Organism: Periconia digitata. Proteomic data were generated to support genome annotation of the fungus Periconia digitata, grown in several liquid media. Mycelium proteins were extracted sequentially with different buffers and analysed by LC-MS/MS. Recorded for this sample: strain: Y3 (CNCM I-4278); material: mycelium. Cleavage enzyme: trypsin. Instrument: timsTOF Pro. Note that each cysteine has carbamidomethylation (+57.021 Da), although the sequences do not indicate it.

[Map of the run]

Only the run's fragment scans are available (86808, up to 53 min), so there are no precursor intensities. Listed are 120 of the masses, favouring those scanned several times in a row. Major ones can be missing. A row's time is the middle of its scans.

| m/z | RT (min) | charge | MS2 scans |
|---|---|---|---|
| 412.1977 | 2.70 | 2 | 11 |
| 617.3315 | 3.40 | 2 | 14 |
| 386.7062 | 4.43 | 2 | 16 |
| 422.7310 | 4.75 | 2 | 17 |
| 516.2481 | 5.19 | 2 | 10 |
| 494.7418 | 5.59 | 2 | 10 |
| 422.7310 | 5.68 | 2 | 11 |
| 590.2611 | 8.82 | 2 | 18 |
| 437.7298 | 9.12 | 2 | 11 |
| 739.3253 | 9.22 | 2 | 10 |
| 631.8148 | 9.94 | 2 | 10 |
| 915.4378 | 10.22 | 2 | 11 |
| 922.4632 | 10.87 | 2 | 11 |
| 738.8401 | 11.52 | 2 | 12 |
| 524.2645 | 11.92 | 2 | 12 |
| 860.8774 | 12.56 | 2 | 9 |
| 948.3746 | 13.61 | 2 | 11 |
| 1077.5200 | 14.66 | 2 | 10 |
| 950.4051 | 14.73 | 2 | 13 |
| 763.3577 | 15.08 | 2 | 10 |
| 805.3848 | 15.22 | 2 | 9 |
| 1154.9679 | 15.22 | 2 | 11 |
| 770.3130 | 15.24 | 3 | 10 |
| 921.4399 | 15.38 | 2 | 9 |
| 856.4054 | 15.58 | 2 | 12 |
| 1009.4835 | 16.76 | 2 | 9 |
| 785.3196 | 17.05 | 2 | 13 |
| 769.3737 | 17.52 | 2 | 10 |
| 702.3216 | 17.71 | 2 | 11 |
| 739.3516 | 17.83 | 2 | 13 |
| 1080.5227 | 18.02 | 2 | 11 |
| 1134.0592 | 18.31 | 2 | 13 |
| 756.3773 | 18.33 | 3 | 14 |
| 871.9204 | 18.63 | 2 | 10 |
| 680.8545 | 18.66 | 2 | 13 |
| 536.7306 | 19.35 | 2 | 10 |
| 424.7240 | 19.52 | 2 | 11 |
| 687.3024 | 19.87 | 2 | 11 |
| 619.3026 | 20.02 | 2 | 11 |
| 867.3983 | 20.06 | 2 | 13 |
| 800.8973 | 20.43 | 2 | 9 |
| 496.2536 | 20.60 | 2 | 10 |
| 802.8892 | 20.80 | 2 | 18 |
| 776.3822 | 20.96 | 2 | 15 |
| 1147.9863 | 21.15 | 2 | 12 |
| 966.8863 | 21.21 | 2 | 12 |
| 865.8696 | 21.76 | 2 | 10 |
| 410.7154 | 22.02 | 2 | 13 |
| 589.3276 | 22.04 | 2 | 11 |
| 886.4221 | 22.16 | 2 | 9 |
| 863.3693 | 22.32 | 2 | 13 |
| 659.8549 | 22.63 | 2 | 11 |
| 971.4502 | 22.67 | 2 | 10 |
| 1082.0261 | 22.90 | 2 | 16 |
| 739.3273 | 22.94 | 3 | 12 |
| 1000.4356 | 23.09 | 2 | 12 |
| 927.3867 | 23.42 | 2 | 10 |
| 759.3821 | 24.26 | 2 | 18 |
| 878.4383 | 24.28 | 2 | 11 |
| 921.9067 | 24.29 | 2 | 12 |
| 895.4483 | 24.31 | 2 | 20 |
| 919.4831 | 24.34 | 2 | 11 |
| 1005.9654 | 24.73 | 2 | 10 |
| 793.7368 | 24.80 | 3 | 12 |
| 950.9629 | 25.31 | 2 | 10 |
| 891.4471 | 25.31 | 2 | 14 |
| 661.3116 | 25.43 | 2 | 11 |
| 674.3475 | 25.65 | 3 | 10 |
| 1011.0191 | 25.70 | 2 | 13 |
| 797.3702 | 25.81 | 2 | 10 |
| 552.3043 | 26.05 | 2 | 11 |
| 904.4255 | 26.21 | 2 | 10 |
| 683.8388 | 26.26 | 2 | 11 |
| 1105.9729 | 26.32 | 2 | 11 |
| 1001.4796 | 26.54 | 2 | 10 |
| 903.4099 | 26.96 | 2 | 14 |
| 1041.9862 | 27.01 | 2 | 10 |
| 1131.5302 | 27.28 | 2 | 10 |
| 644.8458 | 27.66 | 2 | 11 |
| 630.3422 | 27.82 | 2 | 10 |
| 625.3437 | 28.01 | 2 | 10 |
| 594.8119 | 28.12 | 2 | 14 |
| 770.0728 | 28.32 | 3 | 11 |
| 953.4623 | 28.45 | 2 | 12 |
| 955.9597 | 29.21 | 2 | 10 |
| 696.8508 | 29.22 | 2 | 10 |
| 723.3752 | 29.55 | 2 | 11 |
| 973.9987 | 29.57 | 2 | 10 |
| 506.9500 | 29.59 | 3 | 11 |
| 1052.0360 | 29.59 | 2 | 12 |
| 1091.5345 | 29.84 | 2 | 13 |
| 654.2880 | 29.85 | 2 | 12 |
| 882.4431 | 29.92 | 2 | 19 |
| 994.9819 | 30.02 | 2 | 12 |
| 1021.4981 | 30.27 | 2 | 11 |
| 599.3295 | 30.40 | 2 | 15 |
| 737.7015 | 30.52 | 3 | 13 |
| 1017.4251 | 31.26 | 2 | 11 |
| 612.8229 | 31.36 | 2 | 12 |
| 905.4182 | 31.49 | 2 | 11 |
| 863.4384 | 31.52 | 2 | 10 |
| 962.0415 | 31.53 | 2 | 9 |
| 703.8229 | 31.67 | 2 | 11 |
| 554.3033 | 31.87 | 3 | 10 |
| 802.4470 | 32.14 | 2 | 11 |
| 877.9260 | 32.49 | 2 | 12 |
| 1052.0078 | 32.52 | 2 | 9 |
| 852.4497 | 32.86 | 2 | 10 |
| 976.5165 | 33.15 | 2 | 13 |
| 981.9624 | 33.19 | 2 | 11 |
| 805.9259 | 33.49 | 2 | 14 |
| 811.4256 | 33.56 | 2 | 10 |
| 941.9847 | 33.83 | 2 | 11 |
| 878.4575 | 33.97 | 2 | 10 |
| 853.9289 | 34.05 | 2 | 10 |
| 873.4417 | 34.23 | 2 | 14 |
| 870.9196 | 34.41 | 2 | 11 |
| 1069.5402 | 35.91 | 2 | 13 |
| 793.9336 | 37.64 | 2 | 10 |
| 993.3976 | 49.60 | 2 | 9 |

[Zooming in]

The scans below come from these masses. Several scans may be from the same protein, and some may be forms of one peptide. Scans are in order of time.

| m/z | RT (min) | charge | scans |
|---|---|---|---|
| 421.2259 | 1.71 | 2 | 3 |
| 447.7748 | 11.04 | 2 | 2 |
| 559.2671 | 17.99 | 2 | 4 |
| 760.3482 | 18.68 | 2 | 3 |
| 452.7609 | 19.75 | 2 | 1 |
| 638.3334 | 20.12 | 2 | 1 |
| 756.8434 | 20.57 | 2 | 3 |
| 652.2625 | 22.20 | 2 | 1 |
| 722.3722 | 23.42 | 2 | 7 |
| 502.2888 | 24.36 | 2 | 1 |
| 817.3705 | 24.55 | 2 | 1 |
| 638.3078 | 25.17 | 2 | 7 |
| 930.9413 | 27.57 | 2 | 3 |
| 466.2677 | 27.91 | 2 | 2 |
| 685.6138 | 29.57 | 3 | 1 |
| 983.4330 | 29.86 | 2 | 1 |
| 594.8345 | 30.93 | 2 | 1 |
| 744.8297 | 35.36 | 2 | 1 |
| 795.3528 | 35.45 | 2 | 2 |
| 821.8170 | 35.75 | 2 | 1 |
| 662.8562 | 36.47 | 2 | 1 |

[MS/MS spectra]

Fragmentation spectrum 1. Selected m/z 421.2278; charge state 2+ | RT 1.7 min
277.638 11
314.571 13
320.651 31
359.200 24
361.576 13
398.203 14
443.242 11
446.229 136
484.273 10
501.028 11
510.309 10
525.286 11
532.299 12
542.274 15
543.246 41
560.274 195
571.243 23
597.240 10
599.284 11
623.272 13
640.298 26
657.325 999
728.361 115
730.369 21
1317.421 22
Ions assigned: 320.65 -> y6-NH3^2; 359.20 -> y3; 446.23 -> y4; 543.25 -> y5-NH3; 560.27 -> y5; 640.30 -> y6-NH3; 657.33 -> y6; 728.36 -> y7
Potential peptides:
* IAPNSPSR, probability 99%

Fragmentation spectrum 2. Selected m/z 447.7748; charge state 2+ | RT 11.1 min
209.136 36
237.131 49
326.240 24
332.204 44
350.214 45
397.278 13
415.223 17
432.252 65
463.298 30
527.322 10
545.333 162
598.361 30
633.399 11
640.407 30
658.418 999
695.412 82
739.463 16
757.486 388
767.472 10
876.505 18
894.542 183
Ions assigned: 209.14 -> a2; 237.13 -> b2; 326.24 -> internal VLI; 332.20 -> b3-H2O; 350.21 -> b3; 397.28 -> internal LIVA; 415.22 -> y4-NH3; 432.25 -> y4; 463.30 -> b4; 527.32 -> y5-H2O; 545.33 -> y5; 633.40 -> b6; 640.41 -> y6-H2O; 658.42 -> y6; 757.49 -> y7; 894.54 -> precursor
Potential peptides:
* HVLIVASR, probability 99%

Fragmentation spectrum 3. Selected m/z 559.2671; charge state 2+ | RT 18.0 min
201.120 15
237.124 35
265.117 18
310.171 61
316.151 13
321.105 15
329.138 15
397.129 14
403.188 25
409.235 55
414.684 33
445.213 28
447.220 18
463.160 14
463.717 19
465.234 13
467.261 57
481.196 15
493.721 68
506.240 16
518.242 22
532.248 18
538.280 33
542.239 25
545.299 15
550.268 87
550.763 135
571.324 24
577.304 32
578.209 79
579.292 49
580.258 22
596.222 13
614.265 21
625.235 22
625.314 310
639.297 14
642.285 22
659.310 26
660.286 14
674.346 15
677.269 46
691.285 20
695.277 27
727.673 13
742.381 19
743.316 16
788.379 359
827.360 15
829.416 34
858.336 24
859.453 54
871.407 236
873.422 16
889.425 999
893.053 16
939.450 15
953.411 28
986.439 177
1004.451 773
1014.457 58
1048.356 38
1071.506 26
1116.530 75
Ions assigned: 201.12 -> a2; 237.12 -> internal TY-CO; 265.12 -> internal TY; 310.17 -> y2; 409.24 -> y3; 445.21 -> y7^2; 493.72 -> y8-H2O^2; 538.28 -> y4; 550.27 -> precursor-H2O^2; 550.76 -> precursor-NH3^2; 580.26 -> b5; 625.31 -> y5; 691.29 -> b6-H2O; 788.38 -> y6; 871.41 -> y7-H2O; 889.43 -> y7; 953.41 -> b8-H2O; 986.44 -> y8-H2O; 1004.45 -> y8
Potential peptides:
* LDTYSEVYK, probability 99%

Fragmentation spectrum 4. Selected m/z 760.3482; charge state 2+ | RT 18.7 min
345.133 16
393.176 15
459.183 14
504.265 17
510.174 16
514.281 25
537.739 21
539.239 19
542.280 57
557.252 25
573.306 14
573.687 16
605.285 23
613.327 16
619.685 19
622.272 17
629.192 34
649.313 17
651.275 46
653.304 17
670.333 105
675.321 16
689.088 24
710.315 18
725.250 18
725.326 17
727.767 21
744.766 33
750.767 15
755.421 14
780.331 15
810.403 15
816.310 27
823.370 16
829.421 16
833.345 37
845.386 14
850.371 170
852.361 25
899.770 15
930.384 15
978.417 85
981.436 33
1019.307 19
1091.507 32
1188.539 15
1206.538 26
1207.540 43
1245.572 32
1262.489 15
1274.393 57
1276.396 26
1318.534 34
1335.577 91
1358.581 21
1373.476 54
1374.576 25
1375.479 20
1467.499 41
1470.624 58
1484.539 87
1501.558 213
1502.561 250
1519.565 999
Ions assigned: 393.18 -> y3; 459.18 -> internal NTQD; 514.28 -> a5; 537.74 -> y9-NH3^2; 542.28 -> b5; 622.27 -> y5; 653.30 -> b6-NH3; 670.33 -> b6; 833.35 -> y7-NH3; 850.37 -> y7; 978.42 -> y8; 1091.51 -> y9; 1188.54 -> y10-H2O; 1206.54 -> y10; 1318.53 -> y11-NH3; 1335.58 -> y11
Potential peptides:
* ALEDLQNNTQDMK, probability 99%

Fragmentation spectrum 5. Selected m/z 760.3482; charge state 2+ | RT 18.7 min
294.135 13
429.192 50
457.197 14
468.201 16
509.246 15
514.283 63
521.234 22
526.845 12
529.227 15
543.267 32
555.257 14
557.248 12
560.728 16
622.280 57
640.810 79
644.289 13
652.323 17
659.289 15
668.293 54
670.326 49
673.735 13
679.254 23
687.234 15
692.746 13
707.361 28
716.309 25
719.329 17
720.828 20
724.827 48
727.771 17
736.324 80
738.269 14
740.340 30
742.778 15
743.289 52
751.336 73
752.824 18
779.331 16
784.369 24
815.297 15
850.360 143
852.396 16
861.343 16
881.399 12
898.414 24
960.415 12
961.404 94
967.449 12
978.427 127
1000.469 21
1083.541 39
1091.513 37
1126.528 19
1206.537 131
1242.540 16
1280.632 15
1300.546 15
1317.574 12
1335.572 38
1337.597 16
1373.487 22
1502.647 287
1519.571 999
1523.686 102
The same precursor as scan 4 and at about the same time. Recurring here: that scan's b6, y5, y7, y8, y9, y10 and y11.
Ions assigned: 429.19 -> b4; 521.23 -> y4; 622.28 -> y5; 652.32 -> b6-H2O; 659.29 -> y11-H2O^2; 668.29 -> y11^2; 670.33 -> b6; 716.31 -> y12-NH3^2; 724.83 -> y12^2; 736.32 -> y6; 751.34 -> precursor-H2O^2; 784.37 -> b7; 850.36 -> y7; 881.40 -> b8-NH3; 898.41 -> b8; 960.42 -> y8-H2O; 961.40 -> y8-NH3; 978.43 -> y8; 1091.51 -> y9; 1206.54 -> y10; 1242.54 -> b11; 1317.57 -> y11-H2O; 1335.57 -> y11
Potential peptides:
* ALEDLQNNTQDMK, probability 99%

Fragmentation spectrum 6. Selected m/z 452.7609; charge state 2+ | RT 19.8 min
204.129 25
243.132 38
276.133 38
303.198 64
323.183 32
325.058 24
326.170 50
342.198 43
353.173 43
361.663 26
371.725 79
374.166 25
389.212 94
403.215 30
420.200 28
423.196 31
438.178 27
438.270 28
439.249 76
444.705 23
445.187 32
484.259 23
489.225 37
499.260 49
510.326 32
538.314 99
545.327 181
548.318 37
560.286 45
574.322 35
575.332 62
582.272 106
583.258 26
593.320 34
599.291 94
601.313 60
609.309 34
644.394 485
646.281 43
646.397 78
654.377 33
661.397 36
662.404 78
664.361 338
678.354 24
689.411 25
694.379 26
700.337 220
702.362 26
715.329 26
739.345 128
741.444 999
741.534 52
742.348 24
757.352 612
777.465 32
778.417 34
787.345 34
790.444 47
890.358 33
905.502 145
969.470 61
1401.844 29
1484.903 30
Ions assigned: 204.13 -> y2; 303.20 -> y3; 326.17 -> internal PVE; 342.20 -> internal VEI; 439.25 -> internal PVEI; 489.23 -> b4; 545.33 -> y5; 644.39 -> y6; 741.44 -> y7
Potential peptides:
* YPVEIVGK, probability 98%

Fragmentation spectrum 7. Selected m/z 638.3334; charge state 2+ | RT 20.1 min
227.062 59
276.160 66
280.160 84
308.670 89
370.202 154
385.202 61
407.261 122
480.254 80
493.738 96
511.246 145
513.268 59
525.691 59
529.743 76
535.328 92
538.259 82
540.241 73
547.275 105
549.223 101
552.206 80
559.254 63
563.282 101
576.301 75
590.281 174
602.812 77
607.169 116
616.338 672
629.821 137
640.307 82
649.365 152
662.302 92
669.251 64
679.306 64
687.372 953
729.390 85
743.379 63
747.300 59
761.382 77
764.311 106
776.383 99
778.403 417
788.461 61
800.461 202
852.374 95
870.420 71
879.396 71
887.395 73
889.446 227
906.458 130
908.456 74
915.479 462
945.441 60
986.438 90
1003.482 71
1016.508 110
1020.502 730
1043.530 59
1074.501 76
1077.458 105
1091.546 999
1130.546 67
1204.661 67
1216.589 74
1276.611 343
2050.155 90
Ions assigned: 370.20 -> b4; 407.26 -> y3; 480.25 -> b5-H2O; 535.33 -> y4; 602.81 -> y10^2; 629.82 -> precursor-NH3^2; 649.37 -> y5; 761.38 -> y6-NH3; 778.40 -> y6; 852.37 -> b8-NH3; 889.45 -> y7-NH3; 906.46 -> y7; 1003.48 -> y8-NH3; 1020.50 -> y8; 1074.50 -> y9-NH3; 1091.55 -> y9
Potential peptides:
* AIANQENQLFK, probability 99%

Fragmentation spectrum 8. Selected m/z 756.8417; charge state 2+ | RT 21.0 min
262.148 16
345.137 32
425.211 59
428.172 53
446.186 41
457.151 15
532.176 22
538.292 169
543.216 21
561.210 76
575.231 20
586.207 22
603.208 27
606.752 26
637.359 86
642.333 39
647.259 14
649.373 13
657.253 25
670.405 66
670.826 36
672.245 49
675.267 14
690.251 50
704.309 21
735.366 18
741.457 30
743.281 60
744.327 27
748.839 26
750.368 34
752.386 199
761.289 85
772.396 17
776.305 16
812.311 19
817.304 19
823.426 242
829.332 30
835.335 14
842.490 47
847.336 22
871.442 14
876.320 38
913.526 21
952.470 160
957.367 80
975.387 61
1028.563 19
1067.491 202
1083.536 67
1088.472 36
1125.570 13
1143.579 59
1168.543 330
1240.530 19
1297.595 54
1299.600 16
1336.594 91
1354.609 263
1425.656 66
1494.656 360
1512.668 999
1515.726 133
Ions assigned: 262.15 -> y2; 345.14 -> b4; 425.21 -> y3; 428.17 -> b5-H2O; 446.19 -> b5; 538.29 -> y4; 561.21 -> b6; 637.36 -> y5; 672.25 -> b7-H2O; 690.25 -> b7; 704.31 -> y13-H2O^2; 735.37 -> y6-NH3; 743.28 -> b8-H2O; 752.39 -> y6; 761.29 -> b8; 823.43 -> y7; 876.32 -> b9; 952.47 -> y8; 957.37 -> b10-H2O; 975.39 -> b10; 1067.49 -> y9; 1088.47 -> b11; 1168.54 -> y10; 1297.60 -> y11; 1336.59 -> y12-H2O; 1354.61 -> y12; 1425.66 -> y13; 1512.67 -> precursor
Potential peptides:
* SAGETDEADVLYSR, probability 99%

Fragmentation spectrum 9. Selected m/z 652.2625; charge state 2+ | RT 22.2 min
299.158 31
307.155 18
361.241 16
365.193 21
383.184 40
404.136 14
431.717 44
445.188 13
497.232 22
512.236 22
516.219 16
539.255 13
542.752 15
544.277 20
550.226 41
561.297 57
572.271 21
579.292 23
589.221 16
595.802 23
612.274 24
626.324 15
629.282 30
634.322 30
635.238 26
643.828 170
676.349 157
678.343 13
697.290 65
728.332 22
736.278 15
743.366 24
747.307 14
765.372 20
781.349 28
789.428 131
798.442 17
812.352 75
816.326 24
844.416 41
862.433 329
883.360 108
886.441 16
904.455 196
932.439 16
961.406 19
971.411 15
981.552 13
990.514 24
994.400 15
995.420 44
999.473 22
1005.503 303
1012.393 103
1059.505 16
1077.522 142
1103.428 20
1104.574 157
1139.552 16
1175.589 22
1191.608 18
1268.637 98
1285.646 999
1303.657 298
Ions assigned: 550.23 -> y4; 589.22 -> b5-H2O; 697.29 -> y5; 883.36 -> y7; 994.40 -> y8-H2O; 1012.39 -> y8
Potential peptides:
* QYEADFDEMR, probability 80%
* something unlisted, probability 20%

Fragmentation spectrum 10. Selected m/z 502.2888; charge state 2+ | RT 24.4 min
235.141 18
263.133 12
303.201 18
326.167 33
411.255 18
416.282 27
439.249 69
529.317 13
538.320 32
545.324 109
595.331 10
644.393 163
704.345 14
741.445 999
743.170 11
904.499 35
Compared with scan 6, this peptide measures about 99.06 Da heavier. Recurring here: scan 6's y3, y5, y6 and y7.
Ions assigned: 235.14 -> a2; 263.13 -> b2; 303.20 -> y3; 326.17 -> internal PVE; 416.28 -> y4; 439.25 -> internal PVEI; 538.32 -> internal PVEIV; 545.32 -> y5; 644.39 -> y6; 741.45 -> y7; 904.50 -> y8
Potential peptides:
* VYPVEIVGK, probability 99%

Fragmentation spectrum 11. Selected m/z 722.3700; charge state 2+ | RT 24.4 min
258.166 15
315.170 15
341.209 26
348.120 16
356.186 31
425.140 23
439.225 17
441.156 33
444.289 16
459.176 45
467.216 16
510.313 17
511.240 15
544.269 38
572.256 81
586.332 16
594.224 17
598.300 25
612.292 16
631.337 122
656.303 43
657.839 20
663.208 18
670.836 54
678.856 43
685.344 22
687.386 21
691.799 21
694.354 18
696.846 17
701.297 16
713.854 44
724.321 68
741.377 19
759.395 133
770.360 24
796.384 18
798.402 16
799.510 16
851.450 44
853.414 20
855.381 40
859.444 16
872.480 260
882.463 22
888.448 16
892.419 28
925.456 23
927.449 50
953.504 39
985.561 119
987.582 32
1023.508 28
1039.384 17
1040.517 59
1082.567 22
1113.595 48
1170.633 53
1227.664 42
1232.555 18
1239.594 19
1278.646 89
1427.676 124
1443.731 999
Ions assigned: 459.18 -> b5; 544.27 -> a6; 572.26 -> b6; 631.34 -> y5; 678.86 -> y12^2; 685.34 -> b7; 713.85 -> precursor-NH3^2; 741.38 -> y6-H2O; 759.40 -> y6; 796.38 -> b8-NH3; 872.48 -> y7; 927.45 -> b9; 985.56 -> y8; 1023.51 -> b10-NH3; 1040.52 -> b10; 1170.63 -> y10; 1227.66 -> y11; 1443.73 -> precursor
Potential peptides:
* SEGGQLLQNIEQK, probability 99%

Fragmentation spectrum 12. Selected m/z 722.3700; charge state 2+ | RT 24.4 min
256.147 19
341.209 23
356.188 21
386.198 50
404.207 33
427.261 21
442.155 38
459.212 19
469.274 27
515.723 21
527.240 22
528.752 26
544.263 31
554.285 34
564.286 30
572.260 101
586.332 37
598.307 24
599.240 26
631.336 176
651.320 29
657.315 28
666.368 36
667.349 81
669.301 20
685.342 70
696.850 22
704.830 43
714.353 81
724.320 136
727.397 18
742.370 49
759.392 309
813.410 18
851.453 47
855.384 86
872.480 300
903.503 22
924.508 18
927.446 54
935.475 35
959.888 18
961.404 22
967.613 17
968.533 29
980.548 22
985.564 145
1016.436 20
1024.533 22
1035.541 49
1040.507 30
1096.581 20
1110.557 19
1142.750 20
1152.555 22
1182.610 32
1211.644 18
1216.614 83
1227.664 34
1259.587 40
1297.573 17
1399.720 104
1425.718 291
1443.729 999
The same precursor as scan 11 and at about the same time. Shared peaks include that scan's b6, b7, b9, y5, y6, y7, y8 and y11.
Ions assigned: 356.19 -> internal LQN; 386.20 -> y3-H2O; 404.21 -> y3; 442.16 -> b5-NH3; 469.27 -> internal LLQN; 572.26 -> b6; 631.34 -> y5; 667.35 -> b7-H2O; 685.34 -> b7; 742.37 -> y6-NH3; 759.39 -> y6; 813.41 -> b8; 872.48 -> y7; 927.45 -> b9; 968.53 -> y8-NH3; 985.56 -> y8; 1096.58 -> y9-NH3; 1152.56 -> b11-NH3; 1227.66 -> y11; 1443.73 -> precursor
Potential peptides:
* SEGGQLLQNIEQK, probability 99%

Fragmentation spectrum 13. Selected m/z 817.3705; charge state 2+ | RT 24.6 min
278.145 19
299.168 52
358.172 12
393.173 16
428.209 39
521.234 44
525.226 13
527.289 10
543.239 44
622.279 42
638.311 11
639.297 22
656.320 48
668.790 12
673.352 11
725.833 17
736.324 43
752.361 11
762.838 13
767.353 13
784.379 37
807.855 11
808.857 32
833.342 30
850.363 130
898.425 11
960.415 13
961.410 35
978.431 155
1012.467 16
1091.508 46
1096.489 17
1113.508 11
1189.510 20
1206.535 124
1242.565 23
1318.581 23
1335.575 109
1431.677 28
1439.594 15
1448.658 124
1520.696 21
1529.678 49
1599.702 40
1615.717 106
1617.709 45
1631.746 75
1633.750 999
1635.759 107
Relative to scan 4, the neutral mass is about 114.04 Da heavier. Shared peaks include scan 4's y3, y5, y7, y8, y9, y10 and y11. Shifted by that mass: that scan's b5 to 656.32 (b6 here), b6 to 784.38 (b7 here).
Ions assigned: 299.17 -> b3; 393.17 -> y3; 428.21 -> b4; 521.23 -> y4; 525.23 -> b5-H2O; 543.24 -> b5; 622.28 -> y5; 638.31 -> b6-H2O; 639.30 -> b6-NH3; 656.32 -> b6; 736.32 -> y6; 767.35 -> b7-NH3; 784.38 -> b7; 808.86 -> precursor-NH3^2; 833.34 -> y7-NH3; 850.36 -> y7; 898.43 -> b8; 960.42 -> y8-H2O; 961.41 -> y8-NH3; 978.43 -> y8; 1012.47 -> b9; 1091.51 -> y9; 1096.49 -> b10-NH3; 1113.51 -> b10; 1189.51 -> y10-NH3; 1206.54 -> y10; 1335.58 -> y11; 1448.66 -> y12
Potential peptides:
* NALEDLQNNTQDMK, probability 99%

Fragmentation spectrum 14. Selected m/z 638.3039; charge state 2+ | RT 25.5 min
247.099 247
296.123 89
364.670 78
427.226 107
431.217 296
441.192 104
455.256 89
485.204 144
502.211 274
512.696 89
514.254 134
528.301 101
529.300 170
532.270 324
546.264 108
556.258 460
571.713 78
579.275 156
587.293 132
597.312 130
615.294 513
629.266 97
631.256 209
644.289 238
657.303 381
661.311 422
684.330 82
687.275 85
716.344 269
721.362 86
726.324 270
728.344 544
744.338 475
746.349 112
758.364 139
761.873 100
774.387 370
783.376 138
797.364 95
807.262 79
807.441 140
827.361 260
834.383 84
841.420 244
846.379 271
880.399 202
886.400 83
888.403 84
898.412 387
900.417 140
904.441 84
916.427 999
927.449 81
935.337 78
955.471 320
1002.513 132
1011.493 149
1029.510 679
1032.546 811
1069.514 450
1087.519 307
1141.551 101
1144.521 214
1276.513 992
Ions assigned: 247.10 -> y2; 431.22 -> y4; 502.21 -> b5; 514.25 -> y5-H2O; 532.27 -> y5; 556.26 -> internal PSEIE; 615.29 -> b6; 644.29 -> y6-NH3; 657.30 -> internal PSEIET; 661.31 -> y6; 716.34 -> a7; 726.32 -> b7-H2O; 744.34 -> b7; 774.39 -> y7; 827.36 -> b8-H2O; 886.40 -> y8-NH3; 898.41 -> b9-H2O; 916.43 -> b9; 1011.49 -> b10-H2O; 1029.51 -> b10; 1069.51 -> y10-H2O; 1087.52 -> y10
Potential peptides:
* TSPSEIETAINN, probability 99%

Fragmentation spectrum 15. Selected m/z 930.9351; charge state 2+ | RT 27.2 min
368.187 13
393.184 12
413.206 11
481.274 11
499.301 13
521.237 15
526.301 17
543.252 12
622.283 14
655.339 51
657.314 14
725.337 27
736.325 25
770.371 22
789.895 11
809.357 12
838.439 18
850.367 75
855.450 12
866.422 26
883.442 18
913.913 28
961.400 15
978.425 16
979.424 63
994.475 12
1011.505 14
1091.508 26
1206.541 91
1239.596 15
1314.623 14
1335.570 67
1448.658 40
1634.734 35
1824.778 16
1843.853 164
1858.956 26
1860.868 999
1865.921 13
Against scan 13, the neutral mass is about 227.13 Da heavier. The peaks in common include that scan's y5, y6, y7, y8, y9, y10, y11 and y12. Shifted by that mass: scan 13's b3 to 526.30 (b5 here), b4 to 655.34 (b6 here), b5 to 770.37 (b7 here), b6 to 883.44 (b8 here), b7 to 1011.51 (b9 here).
Ions assigned: 393.18 -> y3; 413.21 -> b4; 521.24 -> y4; 526.30 -> b5; 622.28 -> y5; 655.34 -> b6; 736.33 -> y6; 770.37 -> b7; 850.37 -> y7; 855.45 -> a8; 866.42 -> b8-NH3; 883.44 -> b8; 961.40 -> y8-NH3; 978.43 -> y8; 994.48 -> b9-NH3; 1011.51 -> b9; 1091.51 -> y9; 1206.54 -> y10; 1239.60 -> b11; 1335.57 -> y11; 1448.66 -> y12; 1860.87 -> precursor
Potential peptides:
* INNALEDLQNNTQDMK, probability 99%

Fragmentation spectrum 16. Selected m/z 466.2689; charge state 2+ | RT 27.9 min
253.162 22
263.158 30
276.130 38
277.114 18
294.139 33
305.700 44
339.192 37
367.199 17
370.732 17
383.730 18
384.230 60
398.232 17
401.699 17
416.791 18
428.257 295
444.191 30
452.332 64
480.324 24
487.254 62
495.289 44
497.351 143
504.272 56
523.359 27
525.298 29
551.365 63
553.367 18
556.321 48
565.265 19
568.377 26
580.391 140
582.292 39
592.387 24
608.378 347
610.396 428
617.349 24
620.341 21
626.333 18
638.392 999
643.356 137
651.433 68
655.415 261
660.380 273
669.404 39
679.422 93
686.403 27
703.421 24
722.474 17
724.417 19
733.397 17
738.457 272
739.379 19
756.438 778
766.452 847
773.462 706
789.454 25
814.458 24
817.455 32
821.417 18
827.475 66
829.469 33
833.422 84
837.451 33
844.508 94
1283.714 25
Ions assigned: 263.16 -> b5^2; 276.13 -> y2-H2O; 277.11 -> y2-NH3; 294.14 -> y2; 383.73 -> b7^2; 428.26 -> b4; 480.32 -> internal LRPL; 487.25 -> y4-NH3; 504.27 -> y4; 610.40 -> a6; 638.39 -> b6; 643.36 -> y5-NH3; 660.38 -> y5; 738.46 -> a7; 756.44 -> y6-NH3; 766.45 -> b7; 773.46 -> y6; 827.48 -> y7-NH3; 844.51 -> y7
Potential peptides:
* SALRPLQF, probability 99%

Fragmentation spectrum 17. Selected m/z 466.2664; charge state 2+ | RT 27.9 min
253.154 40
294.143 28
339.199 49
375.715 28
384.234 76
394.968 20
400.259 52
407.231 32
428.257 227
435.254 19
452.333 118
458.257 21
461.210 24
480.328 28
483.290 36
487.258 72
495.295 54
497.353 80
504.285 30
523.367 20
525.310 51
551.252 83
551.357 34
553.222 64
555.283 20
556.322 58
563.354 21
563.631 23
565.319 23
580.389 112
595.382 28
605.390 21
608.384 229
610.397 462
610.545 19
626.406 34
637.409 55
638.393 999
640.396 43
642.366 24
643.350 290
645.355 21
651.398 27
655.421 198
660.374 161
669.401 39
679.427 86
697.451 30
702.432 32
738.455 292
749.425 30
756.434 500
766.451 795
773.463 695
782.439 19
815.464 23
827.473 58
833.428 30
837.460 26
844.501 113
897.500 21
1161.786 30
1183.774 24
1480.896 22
Same precursor as scan 16 and at about the same time. Shared peaks include scan 16's b4, b6, b7, y2, y4, y5, y6 and y7.
Ions assigned: 294.14 -> y2; 339.20 -> internal PLQ; 407.23 -> y3; 428.26 -> b4; 480.33 -> internal LRPL; 487.26 -> y4-NH3; 504.29 -> y4; 525.31 -> b5; 610.40 -> a6; 638.39 -> b6; 643.35 -> y5-NH3; 660.37 -> y5; 738.46 -> a7; 749.43 -> b7-NH3; 756.43 -> y6-NH3; 766.45 -> b7; 773.46 -> y6; 827.47 -> y7-NH3; 844.50 -> y7
Potential peptides:
* SALRPLQF, probability 99%

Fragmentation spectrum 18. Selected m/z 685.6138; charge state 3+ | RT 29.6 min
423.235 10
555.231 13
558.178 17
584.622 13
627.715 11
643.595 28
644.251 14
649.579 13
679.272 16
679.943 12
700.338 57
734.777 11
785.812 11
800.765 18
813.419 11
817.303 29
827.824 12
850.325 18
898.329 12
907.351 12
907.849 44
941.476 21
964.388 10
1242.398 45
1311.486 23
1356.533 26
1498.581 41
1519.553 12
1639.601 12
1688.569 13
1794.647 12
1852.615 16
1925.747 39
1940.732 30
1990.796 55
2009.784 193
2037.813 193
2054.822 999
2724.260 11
Ions assigned: 423.24 -> y3; 679.94 -> precursor-NH3^3; 700.34 -> y5; 813.42 -> y6; 898.33 -> y15-H2O^2; 907.35 -> y15^2; 941.48 -> y7; 1242.40 -> b12; 1498.58 -> y12; 2054.82 -> precursor
Potential peptides:
* GAIDEASTSDNQLYNTFR with an iron(III) ion in place of three protons (+52.911 Da); the site is not settled, probability 40%
* something unlisted, probability 60%

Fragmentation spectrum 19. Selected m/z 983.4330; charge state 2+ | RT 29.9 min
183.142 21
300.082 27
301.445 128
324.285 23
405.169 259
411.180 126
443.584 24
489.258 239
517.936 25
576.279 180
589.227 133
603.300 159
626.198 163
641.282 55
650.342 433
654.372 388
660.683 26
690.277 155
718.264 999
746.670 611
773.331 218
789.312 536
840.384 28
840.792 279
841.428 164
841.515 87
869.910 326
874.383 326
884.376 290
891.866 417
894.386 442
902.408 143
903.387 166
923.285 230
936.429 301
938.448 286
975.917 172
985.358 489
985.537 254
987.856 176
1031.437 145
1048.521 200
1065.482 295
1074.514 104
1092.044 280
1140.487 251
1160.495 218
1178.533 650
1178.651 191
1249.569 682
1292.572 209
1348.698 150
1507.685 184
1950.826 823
Ions assigned: no ion series assigned
Potential peptides: no reliable match

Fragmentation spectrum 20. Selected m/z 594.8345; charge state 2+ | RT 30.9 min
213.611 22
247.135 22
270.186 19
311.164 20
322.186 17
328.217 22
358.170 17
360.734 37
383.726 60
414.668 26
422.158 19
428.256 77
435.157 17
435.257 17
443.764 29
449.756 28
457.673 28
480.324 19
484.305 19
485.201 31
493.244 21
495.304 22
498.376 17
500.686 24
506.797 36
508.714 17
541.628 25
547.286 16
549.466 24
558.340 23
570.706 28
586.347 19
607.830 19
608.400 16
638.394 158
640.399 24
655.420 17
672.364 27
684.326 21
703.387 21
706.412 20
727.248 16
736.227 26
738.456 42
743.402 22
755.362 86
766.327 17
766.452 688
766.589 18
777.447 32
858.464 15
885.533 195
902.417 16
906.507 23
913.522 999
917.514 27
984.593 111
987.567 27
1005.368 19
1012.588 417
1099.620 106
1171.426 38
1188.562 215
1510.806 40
Against scan 16, the neutral mass is about 257.13 Da heavier. Recurring here: that scan's b4, b6, b7 and b7^2. Moved by the same mass: scan 16's y5 to 917.51 (y8 here).
Ions assigned: 383.73 -> b7^2; 428.26 -> b4; 480.32 -> internal LRPL; 495.30 -> internal RPLQ; 506.80 -> b9^2; 638.39 -> b6; 672.36 -> internal PLQFVS; 738.46 -> a7; 743.40 -> y7-H2O; 766.45 -> b7; 913.52 -> b8; 917.51 -> y8; 984.59 -> a9; 1012.59 -> b9; 1099.62 -> b10
Potential peptides:
* SALRPLQFVSA, probability 99%

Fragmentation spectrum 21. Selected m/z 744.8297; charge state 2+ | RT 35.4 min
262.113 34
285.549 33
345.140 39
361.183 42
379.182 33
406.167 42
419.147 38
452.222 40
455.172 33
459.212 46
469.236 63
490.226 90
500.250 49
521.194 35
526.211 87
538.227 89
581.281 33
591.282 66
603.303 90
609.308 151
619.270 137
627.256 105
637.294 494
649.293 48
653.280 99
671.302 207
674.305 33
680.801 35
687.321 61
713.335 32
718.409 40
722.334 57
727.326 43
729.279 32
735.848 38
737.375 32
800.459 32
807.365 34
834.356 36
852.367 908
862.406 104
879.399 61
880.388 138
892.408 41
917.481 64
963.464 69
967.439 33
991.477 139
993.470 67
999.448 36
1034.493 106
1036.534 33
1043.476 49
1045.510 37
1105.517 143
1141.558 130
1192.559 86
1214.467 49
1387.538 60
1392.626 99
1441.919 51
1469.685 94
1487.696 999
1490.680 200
Ions assigned: 345.14 -> internal AASD; 361.18 -> b3; 455.17 -> y4; 469.24 -> internal PQTAA; 490.23 -> b4; 526.21 -> y5; 538.23 -> internal NFEF; 627.26 -> y6; 637.29 -> b5; 834.36 -> y8-H2O; 852.37 -> y8; 862.41 -> b7; 963.46 -> b8; 999.45 -> y9; 1034.49 -> b9; 1105.52 -> b10; 1192.56 -> b11
Potential peptides:
* VNFEFPQTAASDY, probability 99%

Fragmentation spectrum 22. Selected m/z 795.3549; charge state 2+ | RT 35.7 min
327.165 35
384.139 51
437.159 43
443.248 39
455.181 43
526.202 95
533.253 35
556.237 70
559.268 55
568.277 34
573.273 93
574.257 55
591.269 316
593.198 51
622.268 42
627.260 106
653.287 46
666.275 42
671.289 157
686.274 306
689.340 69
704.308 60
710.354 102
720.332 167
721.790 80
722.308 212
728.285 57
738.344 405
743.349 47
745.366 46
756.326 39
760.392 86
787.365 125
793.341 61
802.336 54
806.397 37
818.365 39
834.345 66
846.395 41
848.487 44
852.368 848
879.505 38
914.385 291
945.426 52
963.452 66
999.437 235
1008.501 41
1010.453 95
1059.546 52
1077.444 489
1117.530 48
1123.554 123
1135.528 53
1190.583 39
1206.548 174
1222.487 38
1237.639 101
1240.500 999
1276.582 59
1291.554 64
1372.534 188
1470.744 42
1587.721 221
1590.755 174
Relative to scan 21, this peptide measures about 101.05 Da heavier. The peaks in common include that scan's y4, y6, y8 and y9. Shifted by that mass: scan 21's b4 to 591.27 (b5 here), b5 to 738.34 (b6 here), b7 to 963.45 (b8 here), b9 to 1135.53 (b10 here).
Ions assigned: 327.17 -> internal PQT; 384.14 -> y3; 437.16 -> y4-H2O; 455.18 -> y4; 591.27 -> b5; 627.26 -> y6; 720.33 -> b6-H2O; 738.34 -> b6; 818.37 -> b7-NH3; 852.37 -> y8; 963.45 -> b8; 999.44 -> y9; 1117.53 -> b10-H2O; 1135.53 -> b10; 1276.58 -> b12-NH3
Potential peptides:
* TVNFEFPQTAASDY, probability 90%

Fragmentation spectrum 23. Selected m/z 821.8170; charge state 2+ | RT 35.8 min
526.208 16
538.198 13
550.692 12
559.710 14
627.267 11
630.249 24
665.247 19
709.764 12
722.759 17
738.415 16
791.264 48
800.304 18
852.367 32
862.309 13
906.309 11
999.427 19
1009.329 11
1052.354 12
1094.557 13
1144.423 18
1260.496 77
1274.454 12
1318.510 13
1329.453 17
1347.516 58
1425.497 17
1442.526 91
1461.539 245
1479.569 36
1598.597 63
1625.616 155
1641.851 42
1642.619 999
Ions assigned: 526.21 -> y5; 627.27 -> y6; 791.26 -> b6; 852.37 -> y8; 999.43 -> y9; 1425.50 -> y12-NH3; 1442.53 -> y12; 1461.54 -> b13; 1642.62 -> precursor
Potential peptides:
* TVNFEFPQTAASDY, carrying an iron(III) ion in place of three protons (+52.911 Da) at an undetermined site, probability 40%
* something unlisted, probability 60%

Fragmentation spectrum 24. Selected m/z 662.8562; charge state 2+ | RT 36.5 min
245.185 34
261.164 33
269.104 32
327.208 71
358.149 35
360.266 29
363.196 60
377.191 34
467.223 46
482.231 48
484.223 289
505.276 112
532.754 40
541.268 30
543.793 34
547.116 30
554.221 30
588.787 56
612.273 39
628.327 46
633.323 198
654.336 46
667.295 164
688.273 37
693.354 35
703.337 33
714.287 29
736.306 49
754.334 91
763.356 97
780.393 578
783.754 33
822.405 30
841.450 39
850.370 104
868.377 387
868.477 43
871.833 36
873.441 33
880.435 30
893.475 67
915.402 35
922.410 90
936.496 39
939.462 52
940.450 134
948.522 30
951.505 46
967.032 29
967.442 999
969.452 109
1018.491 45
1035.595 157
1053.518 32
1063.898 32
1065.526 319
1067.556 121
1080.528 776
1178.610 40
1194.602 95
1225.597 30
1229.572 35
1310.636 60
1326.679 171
Ions assigned: 245.19 -> y2; 484.22 -> b9^2; 554.22 -> b5; 654.34 -> precursor-NH3^2; 667.30 -> b6; 754.33 -> b7; 850.37 -> b8-H2O; 868.38 -> b8; 967.44 -> b9; 1080.53 -> b10
Potential peptides:
* VHSDDISNVLIL, probability 99%

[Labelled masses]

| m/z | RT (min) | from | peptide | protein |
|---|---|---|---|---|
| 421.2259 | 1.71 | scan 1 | IAPNSPSR | 40S ribosomal protein S7 (A0A9W4U8S5) |
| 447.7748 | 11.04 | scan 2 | HVLIVASR | 40S ribosomal protein S7 (A0A9W4U8S5) |
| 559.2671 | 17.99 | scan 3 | LDTYSEVYK | 40S ribosomal protein S7 (A0A9W4U8S5) |
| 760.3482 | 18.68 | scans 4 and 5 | ALEDLQNNTQDMK | 40S ribosomal protein S7 (A0A9W4U8S5) |
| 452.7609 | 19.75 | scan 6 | YPVEIVGK | 40S ribosomal protein S7 (A0A9W4U8S5) |
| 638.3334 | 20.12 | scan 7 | AIANQENQLFK | BRO domain-containing protein 1 (A0A9W4XX71) |
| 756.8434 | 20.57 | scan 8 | SAGETDEADVLYSR | BRO domain-containing protein 1 (A0A9W4XX71) |
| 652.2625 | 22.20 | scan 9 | QYEADFDEMR (uncertain) | BRO domain-containing protein 1 (A0A9W4XX71), if the peptide is right |
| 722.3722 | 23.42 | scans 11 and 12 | SEGGQLLQNIEQK | BRO domain-containing protein 1 (A0A9W4XX71) |
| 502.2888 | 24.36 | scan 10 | VYPVEIVGK | 40S ribosomal protein S7 (A0A9W4U8S5) |
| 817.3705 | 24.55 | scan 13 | NALEDLQNNTQDMK | 40S ribosomal protein S7 (A0A9W4U8S5) |
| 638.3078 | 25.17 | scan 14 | TSPSEIETAINN | 40S ribosomal protein S7 (A0A9W4U8S5) |
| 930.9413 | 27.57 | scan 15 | INNALEDLQNNTQDMK | 40S ribosomal protein S7 (A0A9W4U8S5) |
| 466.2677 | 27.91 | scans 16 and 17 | SALRPLQF | 40S ribosomal protein S7 (A0A9W4U8S5) |
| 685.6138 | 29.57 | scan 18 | GAIDEASTSDNQLYNTFR + an iron(III) ion in place of three protons (+52.911 Da) (site open) (only a guess) | BRO domain-containing protein 1 (A0A9W4XX71), if the peptide is right |
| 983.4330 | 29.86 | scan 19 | unknown | - |
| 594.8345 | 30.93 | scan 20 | SALRPLQFVSA | 40S ribosomal protein S7 (A0A9W4U8S5) |
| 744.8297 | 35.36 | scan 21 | VNFEFPQTAASDY | 40S ribosomal protein S7 (A0A9W4U8S5) |
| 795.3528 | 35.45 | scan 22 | TVNFEFPQTAASDY | 40S ribosomal protein S7 (A0A9W4U8S5) |
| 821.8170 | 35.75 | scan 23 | TVNFEFPQTAASDY with an iron(III) ion in place of three protons (+52.911 Da); the site is not settled (only a guess) | 40S ribosomal protein S7 (A0A9W4U8S5), if the peptide is right |
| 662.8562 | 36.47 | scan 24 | VHSDDISNVLIL | BRO domain-containing protein 1 (A0A9W4XX71) |

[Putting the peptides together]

- Scans 1, 2, 3, 4, 5, 6, 10, 13, 14, 15, 16, 17, 20, 21 and 22: 13 peptides of 40S ribosomal protein S7 (PDIGIT_LOCUS3945, A0A9W4U8S5). These scans cover residues 49-92, 135-142, 180-188, 216-224 and 230-243 of its 243 residues. Scan 23 may belong here too.
- Scans 7, 8, 11, 12 and 24: 4 peptides of BRO domain-containing protein 1 (PDIGIT_LOCUS10286, A0A9W4XX71). These scans cover residues 543-556, 619-630, 634-644 and 749-761 of its 1013 residues. Scans 9 and 18 may belong here too.